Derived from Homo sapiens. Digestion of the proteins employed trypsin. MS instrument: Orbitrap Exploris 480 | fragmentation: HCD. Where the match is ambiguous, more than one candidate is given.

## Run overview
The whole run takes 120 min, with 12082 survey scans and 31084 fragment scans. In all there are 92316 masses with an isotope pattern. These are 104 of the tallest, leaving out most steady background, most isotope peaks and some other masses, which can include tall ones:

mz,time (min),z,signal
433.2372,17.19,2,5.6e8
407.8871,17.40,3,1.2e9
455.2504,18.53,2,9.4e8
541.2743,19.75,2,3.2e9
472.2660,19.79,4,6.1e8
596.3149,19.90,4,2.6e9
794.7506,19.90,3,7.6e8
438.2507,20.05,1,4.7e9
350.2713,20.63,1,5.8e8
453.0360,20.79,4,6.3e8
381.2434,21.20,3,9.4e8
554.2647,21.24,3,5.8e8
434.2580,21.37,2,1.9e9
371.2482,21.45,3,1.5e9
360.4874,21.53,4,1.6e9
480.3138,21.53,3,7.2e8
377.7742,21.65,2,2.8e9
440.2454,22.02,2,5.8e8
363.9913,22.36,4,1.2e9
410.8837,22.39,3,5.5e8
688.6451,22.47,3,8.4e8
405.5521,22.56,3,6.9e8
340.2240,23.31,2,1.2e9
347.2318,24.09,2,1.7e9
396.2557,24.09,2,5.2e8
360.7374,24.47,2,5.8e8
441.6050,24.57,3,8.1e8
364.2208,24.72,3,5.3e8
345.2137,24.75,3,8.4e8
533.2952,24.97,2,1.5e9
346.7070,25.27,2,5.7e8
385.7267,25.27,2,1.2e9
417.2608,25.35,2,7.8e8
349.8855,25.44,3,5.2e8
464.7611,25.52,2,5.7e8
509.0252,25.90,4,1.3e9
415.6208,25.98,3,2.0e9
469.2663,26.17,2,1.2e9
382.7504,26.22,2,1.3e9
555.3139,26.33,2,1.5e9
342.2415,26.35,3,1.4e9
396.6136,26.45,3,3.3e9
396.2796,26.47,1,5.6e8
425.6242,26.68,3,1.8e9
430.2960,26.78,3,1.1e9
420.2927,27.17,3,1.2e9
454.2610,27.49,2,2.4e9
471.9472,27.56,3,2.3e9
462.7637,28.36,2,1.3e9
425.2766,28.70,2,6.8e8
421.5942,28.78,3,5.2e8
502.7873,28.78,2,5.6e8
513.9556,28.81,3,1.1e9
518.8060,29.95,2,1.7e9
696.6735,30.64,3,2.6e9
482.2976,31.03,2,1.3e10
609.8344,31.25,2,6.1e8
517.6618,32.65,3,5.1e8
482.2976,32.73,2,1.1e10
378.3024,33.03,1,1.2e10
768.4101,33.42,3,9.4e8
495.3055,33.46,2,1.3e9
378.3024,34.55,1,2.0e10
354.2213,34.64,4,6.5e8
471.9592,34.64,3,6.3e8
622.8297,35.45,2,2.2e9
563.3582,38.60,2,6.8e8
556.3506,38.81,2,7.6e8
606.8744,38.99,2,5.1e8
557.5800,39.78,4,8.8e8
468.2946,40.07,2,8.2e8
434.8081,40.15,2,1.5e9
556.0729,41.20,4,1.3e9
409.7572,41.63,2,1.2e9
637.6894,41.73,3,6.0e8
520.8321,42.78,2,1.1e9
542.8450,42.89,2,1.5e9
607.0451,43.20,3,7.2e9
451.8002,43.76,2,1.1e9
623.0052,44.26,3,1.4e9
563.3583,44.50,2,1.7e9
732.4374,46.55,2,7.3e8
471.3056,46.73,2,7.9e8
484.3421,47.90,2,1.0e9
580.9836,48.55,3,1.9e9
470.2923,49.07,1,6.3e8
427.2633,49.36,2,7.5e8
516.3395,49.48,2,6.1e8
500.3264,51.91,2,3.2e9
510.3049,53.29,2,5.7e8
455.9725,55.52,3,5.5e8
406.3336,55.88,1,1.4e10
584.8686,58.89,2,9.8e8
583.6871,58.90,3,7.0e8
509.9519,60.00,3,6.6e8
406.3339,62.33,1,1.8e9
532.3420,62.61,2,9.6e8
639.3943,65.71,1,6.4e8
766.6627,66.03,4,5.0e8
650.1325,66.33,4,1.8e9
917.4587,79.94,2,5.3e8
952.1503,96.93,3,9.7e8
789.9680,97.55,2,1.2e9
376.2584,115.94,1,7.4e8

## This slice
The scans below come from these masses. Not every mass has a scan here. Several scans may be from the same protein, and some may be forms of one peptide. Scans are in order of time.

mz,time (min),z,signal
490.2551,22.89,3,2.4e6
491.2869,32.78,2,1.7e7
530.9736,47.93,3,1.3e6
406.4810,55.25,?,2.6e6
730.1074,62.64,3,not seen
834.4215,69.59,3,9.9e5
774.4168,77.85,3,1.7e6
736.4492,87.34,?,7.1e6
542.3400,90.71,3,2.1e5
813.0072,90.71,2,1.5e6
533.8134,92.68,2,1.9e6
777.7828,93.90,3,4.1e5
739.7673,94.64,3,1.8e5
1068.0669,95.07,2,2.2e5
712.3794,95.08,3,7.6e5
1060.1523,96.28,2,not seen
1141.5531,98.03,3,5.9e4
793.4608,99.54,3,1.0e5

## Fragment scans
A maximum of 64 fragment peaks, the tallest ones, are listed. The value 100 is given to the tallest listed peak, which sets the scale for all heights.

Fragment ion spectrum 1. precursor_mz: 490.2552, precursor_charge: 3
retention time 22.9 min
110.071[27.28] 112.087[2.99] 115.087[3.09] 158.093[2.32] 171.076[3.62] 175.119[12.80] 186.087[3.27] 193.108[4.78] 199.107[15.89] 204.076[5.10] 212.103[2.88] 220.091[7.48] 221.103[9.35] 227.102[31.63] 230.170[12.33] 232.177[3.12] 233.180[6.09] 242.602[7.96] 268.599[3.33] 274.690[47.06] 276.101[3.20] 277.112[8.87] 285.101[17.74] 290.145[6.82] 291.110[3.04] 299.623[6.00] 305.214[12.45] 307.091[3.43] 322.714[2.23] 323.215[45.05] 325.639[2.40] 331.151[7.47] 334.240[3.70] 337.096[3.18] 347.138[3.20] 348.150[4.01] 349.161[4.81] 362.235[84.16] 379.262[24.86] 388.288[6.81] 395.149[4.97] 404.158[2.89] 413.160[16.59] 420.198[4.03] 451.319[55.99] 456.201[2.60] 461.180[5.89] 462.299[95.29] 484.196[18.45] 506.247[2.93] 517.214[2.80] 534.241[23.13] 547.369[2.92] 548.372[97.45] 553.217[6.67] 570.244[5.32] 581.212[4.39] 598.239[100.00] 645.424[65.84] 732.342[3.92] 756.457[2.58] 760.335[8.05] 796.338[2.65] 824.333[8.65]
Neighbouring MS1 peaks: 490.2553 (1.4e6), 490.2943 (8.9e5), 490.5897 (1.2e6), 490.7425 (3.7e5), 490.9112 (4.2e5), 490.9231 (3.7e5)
Peak assignments:
451.32 → y1+
548.37 → y2+
274.69 → y2++
645.42 → y3+
323.22 → y3++
285.10 → b2+
413.16 → b3+
484.20 → b4+
242.60 → b4++
598.24 → b5+
299.62 → b5++
348.15 → b6++
824.33 → b7+
756.46 → y4-H2O+
221.10 → b2-CH4SO+
349.16 → b3-CH4SO+
395.15 → b3-H2O+
420.20 → b4-CH4SO+
534.24 → b5-CH4SO+
581.21 → b5-NH3+
291.11 → b5-NH3++
760.34 → b7-CH4SO+
404.16 → b7-NH3++
456.20 → a4+
570.24 → a5+
796.34 → a7+
158.09 → int AN-CO
186.09 → int AN
199.11 → int PE-CO
212.10 → int NP
227.10 → int PE
276.10 → int M[+15.9949]Q
347.14 → int M[+15.9949]QA
461.18 → int M[+15.9949]QAN
110.07 → imm H
305.21 → cleaved tag
Best match: HM[+15.9949]QANPEPPK[+304.2071] 95%
Source protein: Ras suppressor protein 1 (RSU1, Q15404)

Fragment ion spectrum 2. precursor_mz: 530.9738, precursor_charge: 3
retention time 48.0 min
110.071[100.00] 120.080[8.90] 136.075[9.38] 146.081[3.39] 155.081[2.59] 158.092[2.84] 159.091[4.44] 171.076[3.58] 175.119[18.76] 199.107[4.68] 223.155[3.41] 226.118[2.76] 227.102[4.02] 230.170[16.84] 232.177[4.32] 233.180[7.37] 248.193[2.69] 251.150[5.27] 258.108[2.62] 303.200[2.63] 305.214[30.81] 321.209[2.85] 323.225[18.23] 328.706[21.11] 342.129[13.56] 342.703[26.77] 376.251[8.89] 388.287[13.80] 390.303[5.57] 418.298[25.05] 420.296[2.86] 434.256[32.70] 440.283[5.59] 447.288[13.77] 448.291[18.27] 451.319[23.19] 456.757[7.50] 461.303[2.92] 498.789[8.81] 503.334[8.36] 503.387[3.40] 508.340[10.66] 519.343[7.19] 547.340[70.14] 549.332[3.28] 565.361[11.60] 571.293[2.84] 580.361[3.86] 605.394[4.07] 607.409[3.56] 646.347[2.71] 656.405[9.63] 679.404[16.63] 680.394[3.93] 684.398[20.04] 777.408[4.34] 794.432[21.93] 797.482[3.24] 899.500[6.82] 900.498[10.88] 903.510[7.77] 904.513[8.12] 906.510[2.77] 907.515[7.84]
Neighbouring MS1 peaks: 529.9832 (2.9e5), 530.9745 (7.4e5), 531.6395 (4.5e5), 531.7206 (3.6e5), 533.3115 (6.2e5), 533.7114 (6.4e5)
Peak assignments:
451.32 → y1+
565.36 → y2+
679.40 → y3+
794.43 → y4+
907.52 → y5+
434.26 → b1+
547.34 → b2+
684.40 → b3+
342.70 → b3++
797.48 → b4+
456.76 → b5++
777.41 → y4-NH3+
519.34 → a2+
656.41 → a3+
223.16 → int LH-CO
251.15 → int LH
110.07 → imm H
305.21 → cleaved tag
Best match: [+304.2071]-ELHLDNNK[+304.2071] 99%
Source protein: Biglycan (BGN, P21810) (or a close relative)

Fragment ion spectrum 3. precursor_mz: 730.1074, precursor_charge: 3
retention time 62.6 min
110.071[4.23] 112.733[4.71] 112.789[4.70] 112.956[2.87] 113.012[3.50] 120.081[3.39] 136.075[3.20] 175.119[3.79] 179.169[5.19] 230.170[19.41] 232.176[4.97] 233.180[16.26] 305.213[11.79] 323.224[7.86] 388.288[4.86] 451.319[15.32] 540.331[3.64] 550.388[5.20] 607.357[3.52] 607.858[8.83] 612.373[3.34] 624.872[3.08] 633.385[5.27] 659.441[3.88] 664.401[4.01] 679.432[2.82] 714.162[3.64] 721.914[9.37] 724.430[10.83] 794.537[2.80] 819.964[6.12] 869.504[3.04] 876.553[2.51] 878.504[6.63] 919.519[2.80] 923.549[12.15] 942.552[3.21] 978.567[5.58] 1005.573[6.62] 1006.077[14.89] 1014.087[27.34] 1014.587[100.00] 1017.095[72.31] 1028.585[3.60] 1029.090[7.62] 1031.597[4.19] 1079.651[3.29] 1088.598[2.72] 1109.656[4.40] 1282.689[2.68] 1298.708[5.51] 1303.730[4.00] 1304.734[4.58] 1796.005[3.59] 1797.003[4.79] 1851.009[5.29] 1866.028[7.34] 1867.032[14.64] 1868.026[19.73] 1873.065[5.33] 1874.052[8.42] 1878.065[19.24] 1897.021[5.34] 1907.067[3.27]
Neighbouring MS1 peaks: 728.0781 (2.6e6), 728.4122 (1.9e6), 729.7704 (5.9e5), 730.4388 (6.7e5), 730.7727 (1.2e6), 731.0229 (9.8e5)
Peak assignments:
451.32 → y1+
550.39 → y2+
679.43 → y3+
923.55 → y5+
1079.65 → y6+
540.33 → y6++
794.54 → b2+
1109.66 → b4+
633.39 → b5++
819.96 → b8++
869.50 → b9++
624.87 → b5-NH3++
724.43 → parent-NH3+++
120.08 → imm F
305.21 → cleaved tag
Best match: [+304.2071]-GK[+304.2071]WERPFEVK[+304.2071] 90%
Source protein: Alpha-1-antitrypsin (SERPINA1, P01009)

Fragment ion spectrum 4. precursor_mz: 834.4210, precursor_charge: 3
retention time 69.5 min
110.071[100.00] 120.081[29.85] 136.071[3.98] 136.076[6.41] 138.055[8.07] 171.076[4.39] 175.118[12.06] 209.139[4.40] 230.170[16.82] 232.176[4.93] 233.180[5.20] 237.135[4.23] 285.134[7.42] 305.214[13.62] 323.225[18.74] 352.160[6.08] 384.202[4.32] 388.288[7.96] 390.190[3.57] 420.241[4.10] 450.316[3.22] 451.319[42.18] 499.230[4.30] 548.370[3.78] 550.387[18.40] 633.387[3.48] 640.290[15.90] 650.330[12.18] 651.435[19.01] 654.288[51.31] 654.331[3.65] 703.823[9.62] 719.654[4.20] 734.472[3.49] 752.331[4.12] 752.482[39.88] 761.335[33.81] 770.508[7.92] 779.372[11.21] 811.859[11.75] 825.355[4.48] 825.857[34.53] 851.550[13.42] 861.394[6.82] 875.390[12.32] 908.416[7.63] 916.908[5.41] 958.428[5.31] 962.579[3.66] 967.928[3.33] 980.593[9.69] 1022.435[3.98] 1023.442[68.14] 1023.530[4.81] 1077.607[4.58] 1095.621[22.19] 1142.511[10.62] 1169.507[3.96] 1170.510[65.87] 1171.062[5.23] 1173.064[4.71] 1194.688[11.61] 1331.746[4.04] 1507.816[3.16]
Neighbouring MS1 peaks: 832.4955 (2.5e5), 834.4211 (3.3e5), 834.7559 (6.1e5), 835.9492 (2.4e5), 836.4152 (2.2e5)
Peak assignments:
451.32 → y1+
550.39 → y2+
651.44 → y3+
752.48 → y4+
851.55 → y5+
980.59 → y6+
1095.62 → y7+
1194.69 → y8+
1331.75 → y9+
420.24 → b1+
650.33 → b3+
779.37 → b4+
908.42 → b5+
1023.44 → b6+
1170.51 → b7+
654.29 → b8++
703.82 → b9++
761.34 → b10++
825.86 → b11++
875.39 → b12++
734.47 → y4-H2O+
962.58 → y6-H2O+
1077.61 → y7-H2O+
752.33 → b10-H2O++
916.91 → b13-H2O++
967.93 → b14-NH3++
1142.51 → a7+
209.14 → int HV-CO
237.14 → int HV
285.13 → int FH
352.16 → int HVD
384.20 → int FHV
499.23 → int DFHV
110.07 → imm H
120.08 → imm F
305.21 → cleaved tag
Best match: [+304.2071]-DTEEEDFHVDQ[+0.9840]VTTVK[+304.2071] 99%
Source protein: Alpha-1-antitrypsin (SERPINA1, P01009)

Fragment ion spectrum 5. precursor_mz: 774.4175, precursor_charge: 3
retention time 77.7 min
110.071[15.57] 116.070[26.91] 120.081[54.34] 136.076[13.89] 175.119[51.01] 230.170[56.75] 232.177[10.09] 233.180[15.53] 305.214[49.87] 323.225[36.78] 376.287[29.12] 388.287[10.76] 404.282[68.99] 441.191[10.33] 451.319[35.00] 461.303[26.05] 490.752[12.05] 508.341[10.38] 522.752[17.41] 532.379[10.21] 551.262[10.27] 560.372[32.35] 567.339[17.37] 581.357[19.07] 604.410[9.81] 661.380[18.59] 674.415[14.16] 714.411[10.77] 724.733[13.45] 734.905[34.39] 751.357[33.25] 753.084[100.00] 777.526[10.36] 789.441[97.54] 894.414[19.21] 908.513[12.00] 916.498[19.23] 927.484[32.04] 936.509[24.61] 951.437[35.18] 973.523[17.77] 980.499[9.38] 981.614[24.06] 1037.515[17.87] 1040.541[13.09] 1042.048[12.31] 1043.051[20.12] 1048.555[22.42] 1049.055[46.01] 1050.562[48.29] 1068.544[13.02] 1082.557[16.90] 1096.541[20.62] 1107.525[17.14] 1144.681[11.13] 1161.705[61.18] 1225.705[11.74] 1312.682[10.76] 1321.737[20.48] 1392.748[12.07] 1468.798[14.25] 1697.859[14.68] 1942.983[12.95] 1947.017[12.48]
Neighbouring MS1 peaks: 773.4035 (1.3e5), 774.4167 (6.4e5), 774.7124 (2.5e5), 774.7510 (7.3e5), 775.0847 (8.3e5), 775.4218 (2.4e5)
Peak assignments:
777.53 → y4+
981.61 → y6+
1225.71 → y8+
404.28 → b1+
461.30 → b2+
560.37 → b3+
674.42 → b4+
789.44 → b5+
936.51 → b6+
1096.54 → b7+
604.41 → y2-NH3+
1161.71 → y8-CH4SO+
1321.74 → y9-CH4SO+
1468.80 → y10-CH4SO+
376.29 → a1+
532.38 → a3+
908.51 → a6+
1068.54 → a7+
753.08 → parent-CH4SO+++
120.08 → imm F
305.21 → cleaved tag
Best match: [+304.2071]-VGVNDFC[+57.0215]PM[+15.9949]GFGVK[+304.2071]R[+14.0157] 50% / [+304.2071]-VGVNDFC[+57.0215]P[+15.9949]MGFGVK[+304.2071]R[+14.0157] 15%
These differ only in where the modification sits.
Source protein: Biglycan (BGN, P21810), if the peptide is right

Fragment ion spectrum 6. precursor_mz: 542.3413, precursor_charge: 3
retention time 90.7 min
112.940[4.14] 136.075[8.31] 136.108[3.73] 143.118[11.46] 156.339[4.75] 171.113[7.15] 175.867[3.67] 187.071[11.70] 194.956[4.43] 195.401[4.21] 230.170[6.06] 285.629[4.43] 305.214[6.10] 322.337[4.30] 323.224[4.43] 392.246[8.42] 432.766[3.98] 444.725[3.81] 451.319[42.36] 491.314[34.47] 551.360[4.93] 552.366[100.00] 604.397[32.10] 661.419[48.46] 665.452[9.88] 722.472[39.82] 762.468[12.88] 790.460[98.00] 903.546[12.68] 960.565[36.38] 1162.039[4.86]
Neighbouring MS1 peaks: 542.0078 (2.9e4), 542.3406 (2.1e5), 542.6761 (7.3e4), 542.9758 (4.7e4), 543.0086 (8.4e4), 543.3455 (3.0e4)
Peak assignments:
451.32 → y1+
552.37 → y2+
665.45 → y3+
722.47 → y4+
392.25 → b1+
491.31 → b2+
604.40 → b3+
661.42 → b4+
790.46 → b5+
903.55 → b6+
960.57 → b7+
762.47 → a5+
143.12 → int LG-CO
171.11 → int LG
187.07 → int GQ[+0.9840]
305.21 → cleaved tag
Best match: [+304.2071]-SVLGQ[+0.9840]LGITK[+304.2071] 99%
Source protein: Alpha-1-antitrypsin (SERPINA1, P01009)

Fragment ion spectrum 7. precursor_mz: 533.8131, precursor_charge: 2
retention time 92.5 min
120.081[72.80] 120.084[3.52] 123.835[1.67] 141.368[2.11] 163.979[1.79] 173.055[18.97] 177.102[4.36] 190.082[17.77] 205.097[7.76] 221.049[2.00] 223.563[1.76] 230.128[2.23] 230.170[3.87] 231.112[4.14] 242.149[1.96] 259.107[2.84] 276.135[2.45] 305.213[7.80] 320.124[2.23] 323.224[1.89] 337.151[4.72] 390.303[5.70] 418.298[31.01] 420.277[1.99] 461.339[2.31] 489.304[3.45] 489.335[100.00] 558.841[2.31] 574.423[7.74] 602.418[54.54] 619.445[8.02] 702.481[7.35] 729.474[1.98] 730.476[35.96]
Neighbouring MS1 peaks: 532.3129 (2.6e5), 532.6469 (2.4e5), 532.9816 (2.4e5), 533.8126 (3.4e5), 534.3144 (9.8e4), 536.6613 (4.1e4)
Peak assignments:
190.08 → y2+
337.15 → y3+
418.30 → b1+
489.34 → b2+
602.42 → b3+
730.48 → b4+
173.06 → y2-NH3+
320.12 → y3-NH3+
390.30 → a1+
461.34 → a2+
574.42 → a3+
702.48 → a4+
177.10 → int FG-CO
205.10 → int FG
242.15 → int IQ
276.14 → int QF
120.08 → imm F
305.21 → cleaved tag
Best match: [+304.2071]-LAIQFGN 95%
Source protein: Biglycan (BGN, P21810)

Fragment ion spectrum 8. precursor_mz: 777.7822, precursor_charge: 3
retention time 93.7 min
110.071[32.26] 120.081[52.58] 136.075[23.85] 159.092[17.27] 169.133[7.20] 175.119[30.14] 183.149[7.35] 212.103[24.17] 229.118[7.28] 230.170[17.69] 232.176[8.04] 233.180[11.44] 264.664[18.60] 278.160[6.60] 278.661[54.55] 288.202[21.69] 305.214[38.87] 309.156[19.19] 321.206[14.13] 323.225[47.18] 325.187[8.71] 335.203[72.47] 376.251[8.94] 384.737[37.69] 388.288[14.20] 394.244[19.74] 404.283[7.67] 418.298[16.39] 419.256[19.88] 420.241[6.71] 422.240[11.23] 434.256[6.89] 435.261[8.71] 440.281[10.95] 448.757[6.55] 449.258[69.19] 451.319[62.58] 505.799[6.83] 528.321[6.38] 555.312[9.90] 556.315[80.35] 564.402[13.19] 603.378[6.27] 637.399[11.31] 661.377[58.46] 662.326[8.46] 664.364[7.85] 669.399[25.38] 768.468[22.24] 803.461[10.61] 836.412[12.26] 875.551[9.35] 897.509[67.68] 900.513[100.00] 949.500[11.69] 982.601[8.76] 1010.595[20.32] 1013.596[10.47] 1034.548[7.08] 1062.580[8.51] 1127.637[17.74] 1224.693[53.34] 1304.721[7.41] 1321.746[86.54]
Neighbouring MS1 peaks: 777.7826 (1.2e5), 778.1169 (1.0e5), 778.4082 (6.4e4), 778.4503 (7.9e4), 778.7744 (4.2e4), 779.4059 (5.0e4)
Peak assignments:
175.12 → y1+
288.20 → y2+
803.46 → y7+
900.51 → y8+
1013.60 → y9+
1127.64 → y10+
1224.69 → y11+
1321.75 → y12+
661.38 → y12++
419.26 → b1+
556.32 → b2+
278.66 → b2++
669.40 → b3+
335.20 → b3++
768.47 → b4+
384.74 → b4++
897.51 → b5+
449.26 → b5++
1010.60 → b6+
505.80 → b6++
555.31 → y10-H2O++
1304.72 → y12-NH3+
528.32 → a2+
982.60 → a6+
212.10 → int PN
229.12 → int VE
309.16 → int PPN
325.19 → int PNL
422.24 → int IPPN
110.07 → imm H
305.21 → cleaved tag
Best match: [+304.2071]-NHLVEIPPNLPSSLVELR 99%
Source protein: Biglycan (BGN, P21810)

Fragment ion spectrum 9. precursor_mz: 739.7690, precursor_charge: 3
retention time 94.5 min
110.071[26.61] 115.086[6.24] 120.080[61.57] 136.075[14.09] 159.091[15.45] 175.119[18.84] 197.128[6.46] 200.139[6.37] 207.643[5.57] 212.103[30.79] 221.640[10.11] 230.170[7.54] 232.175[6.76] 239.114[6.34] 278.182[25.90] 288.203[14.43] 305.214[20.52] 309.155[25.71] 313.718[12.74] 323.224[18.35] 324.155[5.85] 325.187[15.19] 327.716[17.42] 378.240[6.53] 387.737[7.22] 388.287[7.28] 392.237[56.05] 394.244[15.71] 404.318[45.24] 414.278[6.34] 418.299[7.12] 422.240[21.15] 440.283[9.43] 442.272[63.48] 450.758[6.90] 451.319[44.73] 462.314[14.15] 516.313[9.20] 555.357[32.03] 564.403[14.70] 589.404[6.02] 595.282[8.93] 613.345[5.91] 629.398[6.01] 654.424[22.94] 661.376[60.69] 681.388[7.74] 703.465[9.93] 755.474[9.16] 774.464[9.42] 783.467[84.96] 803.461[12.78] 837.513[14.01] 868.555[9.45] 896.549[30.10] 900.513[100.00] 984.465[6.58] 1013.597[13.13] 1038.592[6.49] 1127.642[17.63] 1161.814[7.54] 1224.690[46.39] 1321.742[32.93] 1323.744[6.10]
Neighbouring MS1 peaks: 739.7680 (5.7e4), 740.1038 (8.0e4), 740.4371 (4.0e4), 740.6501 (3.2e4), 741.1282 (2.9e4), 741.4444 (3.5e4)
Compared with scan 8, this peptide measures about 114.04 Da lighter. The peaks in common include scan 8's y2+, y7+, y8+, y9+, y10+, y11+, y12+ and y12++. Shifted by that mass, divided by the ion's charge: scan 8's b2+ to 442.27 (b1+ here), b2++ to 221.64 (b1++ here), b3+ to 555.36 (b2+ here), b3++ to 278.18 (b2++ here), b4+ to 654.42 (b3+ here).
Peak assignments:
175.12 → y1+
288.20 → y2+
516.31 → y4+
629.40 → y5+
803.46 → y7+
900.51 → y8+
450.76 → y8++
1013.60 → y9+
1127.64 → y10+
1224.69 → y11+
1321.74 → y12+
661.38 → y12++
442.27 → b1+
221.64 → b1++
555.36 → b2+
278.18 → b2++
654.42 → b3+
327.72 → b3++
783.47 → b4+
392.24 → b4++
896.55 → b5+
414.28 → a1+
755.47 → a4+
868.56 → a5+
212.10 → int PN
309.16 → int PPN
325.19 → int PNL
422.24 → int IPPN
110.07 → imm H
305.21 → cleaved tag
Best match: [+304.2071]-HLVEIPPNLPSSLVELR 99%
Source protein: Biglycan (BGN, P21810)

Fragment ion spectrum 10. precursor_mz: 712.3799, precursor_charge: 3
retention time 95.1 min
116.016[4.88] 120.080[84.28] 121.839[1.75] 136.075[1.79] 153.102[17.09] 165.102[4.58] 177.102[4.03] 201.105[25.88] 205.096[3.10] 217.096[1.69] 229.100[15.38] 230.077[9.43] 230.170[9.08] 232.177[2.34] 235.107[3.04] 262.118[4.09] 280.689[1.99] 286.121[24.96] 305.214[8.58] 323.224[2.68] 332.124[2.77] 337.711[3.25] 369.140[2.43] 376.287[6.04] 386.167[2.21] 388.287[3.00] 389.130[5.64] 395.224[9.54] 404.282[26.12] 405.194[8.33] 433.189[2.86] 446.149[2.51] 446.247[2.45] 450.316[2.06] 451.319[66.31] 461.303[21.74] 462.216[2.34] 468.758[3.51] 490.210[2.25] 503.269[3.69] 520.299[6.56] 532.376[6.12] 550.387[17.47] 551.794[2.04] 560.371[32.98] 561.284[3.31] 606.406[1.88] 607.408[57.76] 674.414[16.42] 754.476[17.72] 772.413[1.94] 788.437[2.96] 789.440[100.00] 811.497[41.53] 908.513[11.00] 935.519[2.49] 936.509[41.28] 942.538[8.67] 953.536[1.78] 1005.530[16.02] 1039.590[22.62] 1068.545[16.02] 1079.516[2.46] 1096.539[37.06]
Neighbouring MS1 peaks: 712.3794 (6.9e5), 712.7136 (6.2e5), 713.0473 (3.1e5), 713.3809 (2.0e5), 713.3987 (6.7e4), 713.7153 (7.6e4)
Peak assignments:
451.32 → y1+
550.39 → y2+
607.41 → y3+
754.48 → y4+
811.50 → y5+
942.54 → y6+
1039.59 → y7+
520.30 → y7++
404.28 → b1+
461.30 → b2+
560.37 → b3+
674.41 → b4+
789.44 → b5+
936.51 → b6+
1096.54 → b7+
772.41 → b5-NH3+
1079.52 → b7-NH3+
376.29 → a1+
532.38 → a3+
908.51 → a6+
1068.55 → a7+
177.10 → int GF-CO
201.11 → int PM-CO
205.10 → int GF
229.10 → int PM
230.08 → int ND
262.12 → int GFG
286.12 → int PMG
386.17 → int GVND
389.13 → int C[+57.0215]PM
433.19 → int PMGF
446.15 → int C[+57.0215]PMG
490.21 → int PMGFG
120.08 → imm F
305.21 → cleaved tag
Best match: [+304.2071]-VGVNDFC[+57.0215]PMGFGVK[+304.2071] 99%
Source protein: Biglycan (BGN, P21810)

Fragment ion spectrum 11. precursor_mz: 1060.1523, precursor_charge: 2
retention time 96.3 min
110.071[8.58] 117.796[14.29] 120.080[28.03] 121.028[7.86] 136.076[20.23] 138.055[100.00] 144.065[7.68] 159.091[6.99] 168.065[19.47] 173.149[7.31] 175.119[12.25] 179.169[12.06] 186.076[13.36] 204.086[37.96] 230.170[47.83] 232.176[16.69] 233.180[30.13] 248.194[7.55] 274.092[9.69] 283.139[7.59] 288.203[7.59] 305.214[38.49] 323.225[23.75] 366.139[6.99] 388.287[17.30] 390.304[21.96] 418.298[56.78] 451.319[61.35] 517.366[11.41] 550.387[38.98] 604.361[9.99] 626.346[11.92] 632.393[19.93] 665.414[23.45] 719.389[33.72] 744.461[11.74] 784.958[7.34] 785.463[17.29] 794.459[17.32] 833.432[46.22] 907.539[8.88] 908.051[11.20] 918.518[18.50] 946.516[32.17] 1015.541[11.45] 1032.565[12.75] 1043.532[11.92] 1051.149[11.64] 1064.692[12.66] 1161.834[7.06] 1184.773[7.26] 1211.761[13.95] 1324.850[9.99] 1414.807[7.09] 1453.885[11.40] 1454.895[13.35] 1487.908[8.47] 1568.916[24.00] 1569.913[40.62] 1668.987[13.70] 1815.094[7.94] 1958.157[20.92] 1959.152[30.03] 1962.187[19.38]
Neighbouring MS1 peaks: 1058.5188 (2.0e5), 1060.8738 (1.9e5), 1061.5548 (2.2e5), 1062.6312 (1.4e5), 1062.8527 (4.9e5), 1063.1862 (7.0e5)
Peak assignments:
451.32 → y1+
550.39 → y2+
665.41 → y3+
794.46 → y4+
907.54 → y5+
418.30 → b1+
517.37 → b2+
632.39 → b3+
1064.69 → b4+
1211.76 → b5+
1324.85 → b6+
1453.89 → b7+
1568.92 → b8+
784.96 → b8++
390.30 → a1+
120.08 → imm F
305.21 → cleaved tag
785.46 → b8++ isotope
1454.90 → b7+ isotope
1569.91 → b8+ isotope
Best match: [+304.2071]-LVDK[+304.2071]FLEDVK[+304.2071] via the M+1 peak 99%
Source protein: Alpha-1-antitrypsin (SERPINA1, P01009)

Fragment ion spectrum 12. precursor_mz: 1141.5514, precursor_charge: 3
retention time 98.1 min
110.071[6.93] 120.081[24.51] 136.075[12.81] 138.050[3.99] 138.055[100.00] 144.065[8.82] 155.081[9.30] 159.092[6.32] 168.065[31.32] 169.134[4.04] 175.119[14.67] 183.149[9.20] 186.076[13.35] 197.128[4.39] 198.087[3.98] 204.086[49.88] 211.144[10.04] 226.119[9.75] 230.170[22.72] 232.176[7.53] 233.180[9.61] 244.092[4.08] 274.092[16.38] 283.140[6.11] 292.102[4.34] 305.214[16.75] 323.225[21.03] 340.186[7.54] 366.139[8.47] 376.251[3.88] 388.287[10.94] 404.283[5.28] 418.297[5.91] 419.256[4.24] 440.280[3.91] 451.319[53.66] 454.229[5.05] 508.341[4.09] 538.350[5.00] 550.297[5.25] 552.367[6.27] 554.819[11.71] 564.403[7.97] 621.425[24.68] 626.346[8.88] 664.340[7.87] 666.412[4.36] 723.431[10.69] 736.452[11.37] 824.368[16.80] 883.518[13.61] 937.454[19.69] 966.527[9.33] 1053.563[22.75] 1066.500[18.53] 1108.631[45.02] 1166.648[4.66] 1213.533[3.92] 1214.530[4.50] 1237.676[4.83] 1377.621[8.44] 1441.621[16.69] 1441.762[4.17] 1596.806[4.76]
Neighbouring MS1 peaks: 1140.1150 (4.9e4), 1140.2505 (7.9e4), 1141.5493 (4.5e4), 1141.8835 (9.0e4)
Peak assignments:
451.32 → y1+
564.40 → y2+
621.43 → y3+
736.45 → y4+
883.52 → y5+
1108.63 → y8+
554.82 → y8++
1237.68 → y9+
1441.76 → y11+
419.26 → b1+
550.30 → b2+
664.34 → b3+
824.37 → b4+
937.45 → b5+
1066.50 → b6+
1213.53 → b7+
1441.62 → b10+
1377.62 → b10-CH4SO+
226.12 → int PGA
340.19 → int PLE
454.23 → int NPLE
120.08 → imm F
305.21 → cleaved tag
1214.53 → b7+ isotope
Best match: [+304.2071]-NMNC[+57.0215]IEM[+15.9949]GGNPLENSGFEPGAFDGLK[+304.2071] 99%
Source protein: Biglycan (BGN, P21810)

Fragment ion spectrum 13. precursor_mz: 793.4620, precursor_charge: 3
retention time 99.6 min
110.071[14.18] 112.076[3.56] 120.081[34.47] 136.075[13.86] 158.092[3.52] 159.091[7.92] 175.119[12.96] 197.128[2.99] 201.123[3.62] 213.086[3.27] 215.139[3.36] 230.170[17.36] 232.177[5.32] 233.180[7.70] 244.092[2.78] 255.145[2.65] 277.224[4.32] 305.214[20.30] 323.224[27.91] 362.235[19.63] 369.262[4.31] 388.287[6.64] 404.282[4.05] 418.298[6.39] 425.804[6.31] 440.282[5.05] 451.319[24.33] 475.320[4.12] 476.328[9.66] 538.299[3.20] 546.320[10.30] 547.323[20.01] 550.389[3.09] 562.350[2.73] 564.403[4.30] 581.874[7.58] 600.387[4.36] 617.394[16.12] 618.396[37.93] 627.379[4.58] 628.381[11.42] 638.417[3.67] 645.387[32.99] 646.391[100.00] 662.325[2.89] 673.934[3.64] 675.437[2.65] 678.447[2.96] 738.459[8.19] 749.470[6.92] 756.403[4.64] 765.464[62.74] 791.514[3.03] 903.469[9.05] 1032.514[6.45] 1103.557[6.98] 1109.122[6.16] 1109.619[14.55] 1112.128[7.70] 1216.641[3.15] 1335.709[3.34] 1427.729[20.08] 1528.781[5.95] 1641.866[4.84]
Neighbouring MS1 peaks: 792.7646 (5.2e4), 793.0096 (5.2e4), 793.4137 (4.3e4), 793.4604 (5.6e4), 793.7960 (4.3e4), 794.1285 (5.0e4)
Peak assignments:
175.12 → y1+
538.30 → y4+
756.40 → y6+
903.47 → y7+
1032.51 → y8+
1103.56 → y9+
1216.64 → y10+
1427.73 → y12+
1528.78 → y13+
1641.87 → y14+
369.26 → b1++
425.80 → b2++
476.33 → b3++
581.87 → b5++
638.42 → b6++
673.93 → b7++
738.46 → b8++
158.09 → y1-NH3+
120.08 → imm F
136.08 → imm Y
305.21 → cleaved tag
Best match: [+304.2071]-K[+304.2071]ITPNLAEFAFSLYR 99%
Source protein: Alpha-1-antitrypsin (SERPINA1, P01009)

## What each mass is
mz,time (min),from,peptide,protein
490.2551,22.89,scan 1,HM[+15.9949]QANPEPPK[+304.2071],RSU1
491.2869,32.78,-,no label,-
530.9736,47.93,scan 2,[+304.2071]-ELHLDNNK[+304.2071],BGN (or a close relative)
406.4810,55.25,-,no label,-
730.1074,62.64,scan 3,[+304.2071]-GK[+304.2071]WERPFEVK[+304.2071],SERPINA1
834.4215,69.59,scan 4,[+304.2071]-DTEEEDFHVDQ[+0.9840]VTTVK[+304.2071],SERPINA1
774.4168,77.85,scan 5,[+304.2071]-VGVNDFC[+57.0215]PM[+15.9949]GFGVK[+304.2071]R[+14.0157] (uncertain),"BGN, if the peptide is right"
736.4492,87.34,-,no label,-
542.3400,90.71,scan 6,[+304.2071]-SVLGQ[+0.9840]LGITK[+304.2071],SERPINA1
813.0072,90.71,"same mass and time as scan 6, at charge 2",[+304.2071]-SVLGQ[+0.9840]LGITK[+304.2071],SERPINA1
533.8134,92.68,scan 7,[+304.2071]-LAIQFGN,BGN
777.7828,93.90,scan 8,[+304.2071]-NHLVEIPPNLPSSLVELR,BGN
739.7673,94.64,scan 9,[+304.2071]-HLVEIPPNLPSSLVELR,BGN
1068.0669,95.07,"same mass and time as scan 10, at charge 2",[+304.2071]-VGVNDFC[+57.0215]PMGFGVK[+304.2071],BGN
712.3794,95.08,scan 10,[+304.2071]-VGVNDFC[+57.0215]PMGFGVK[+304.2071],BGN
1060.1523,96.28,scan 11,[+304.2071]-LVDK[+304.2071]FLEDVK[+304.2071] via the M+1 peak,SERPINA1
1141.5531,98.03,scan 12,[+304.2071]-NMNC[+57.0215]IEM[+15.9949]GGNPLENSGFEPGAFDGLK[+304.2071],BGN
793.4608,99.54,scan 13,[+304.2071]-K[+304.2071]ITPNLAEFAFSLYR,SERPINA1

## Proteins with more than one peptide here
- Scans 2, 7, 8, 9, 10 and 12: 6 peptides of Biglycan (BGN, P21810). These scans cover residues 148-165, 184-209, 281-288, 315-328 and 359-365 of its 368 residues. 1 of the peptides could also come from a close relative. Scan 5 may belong here too.
- Scans 3, 4, 6, 11 and 13: 5 peptides of Alpha-1-antitrypsin (SERPINA1, P01009). These scans cover residues 49-63, 150-159, 216-241 and 325-334 of its 418 residues.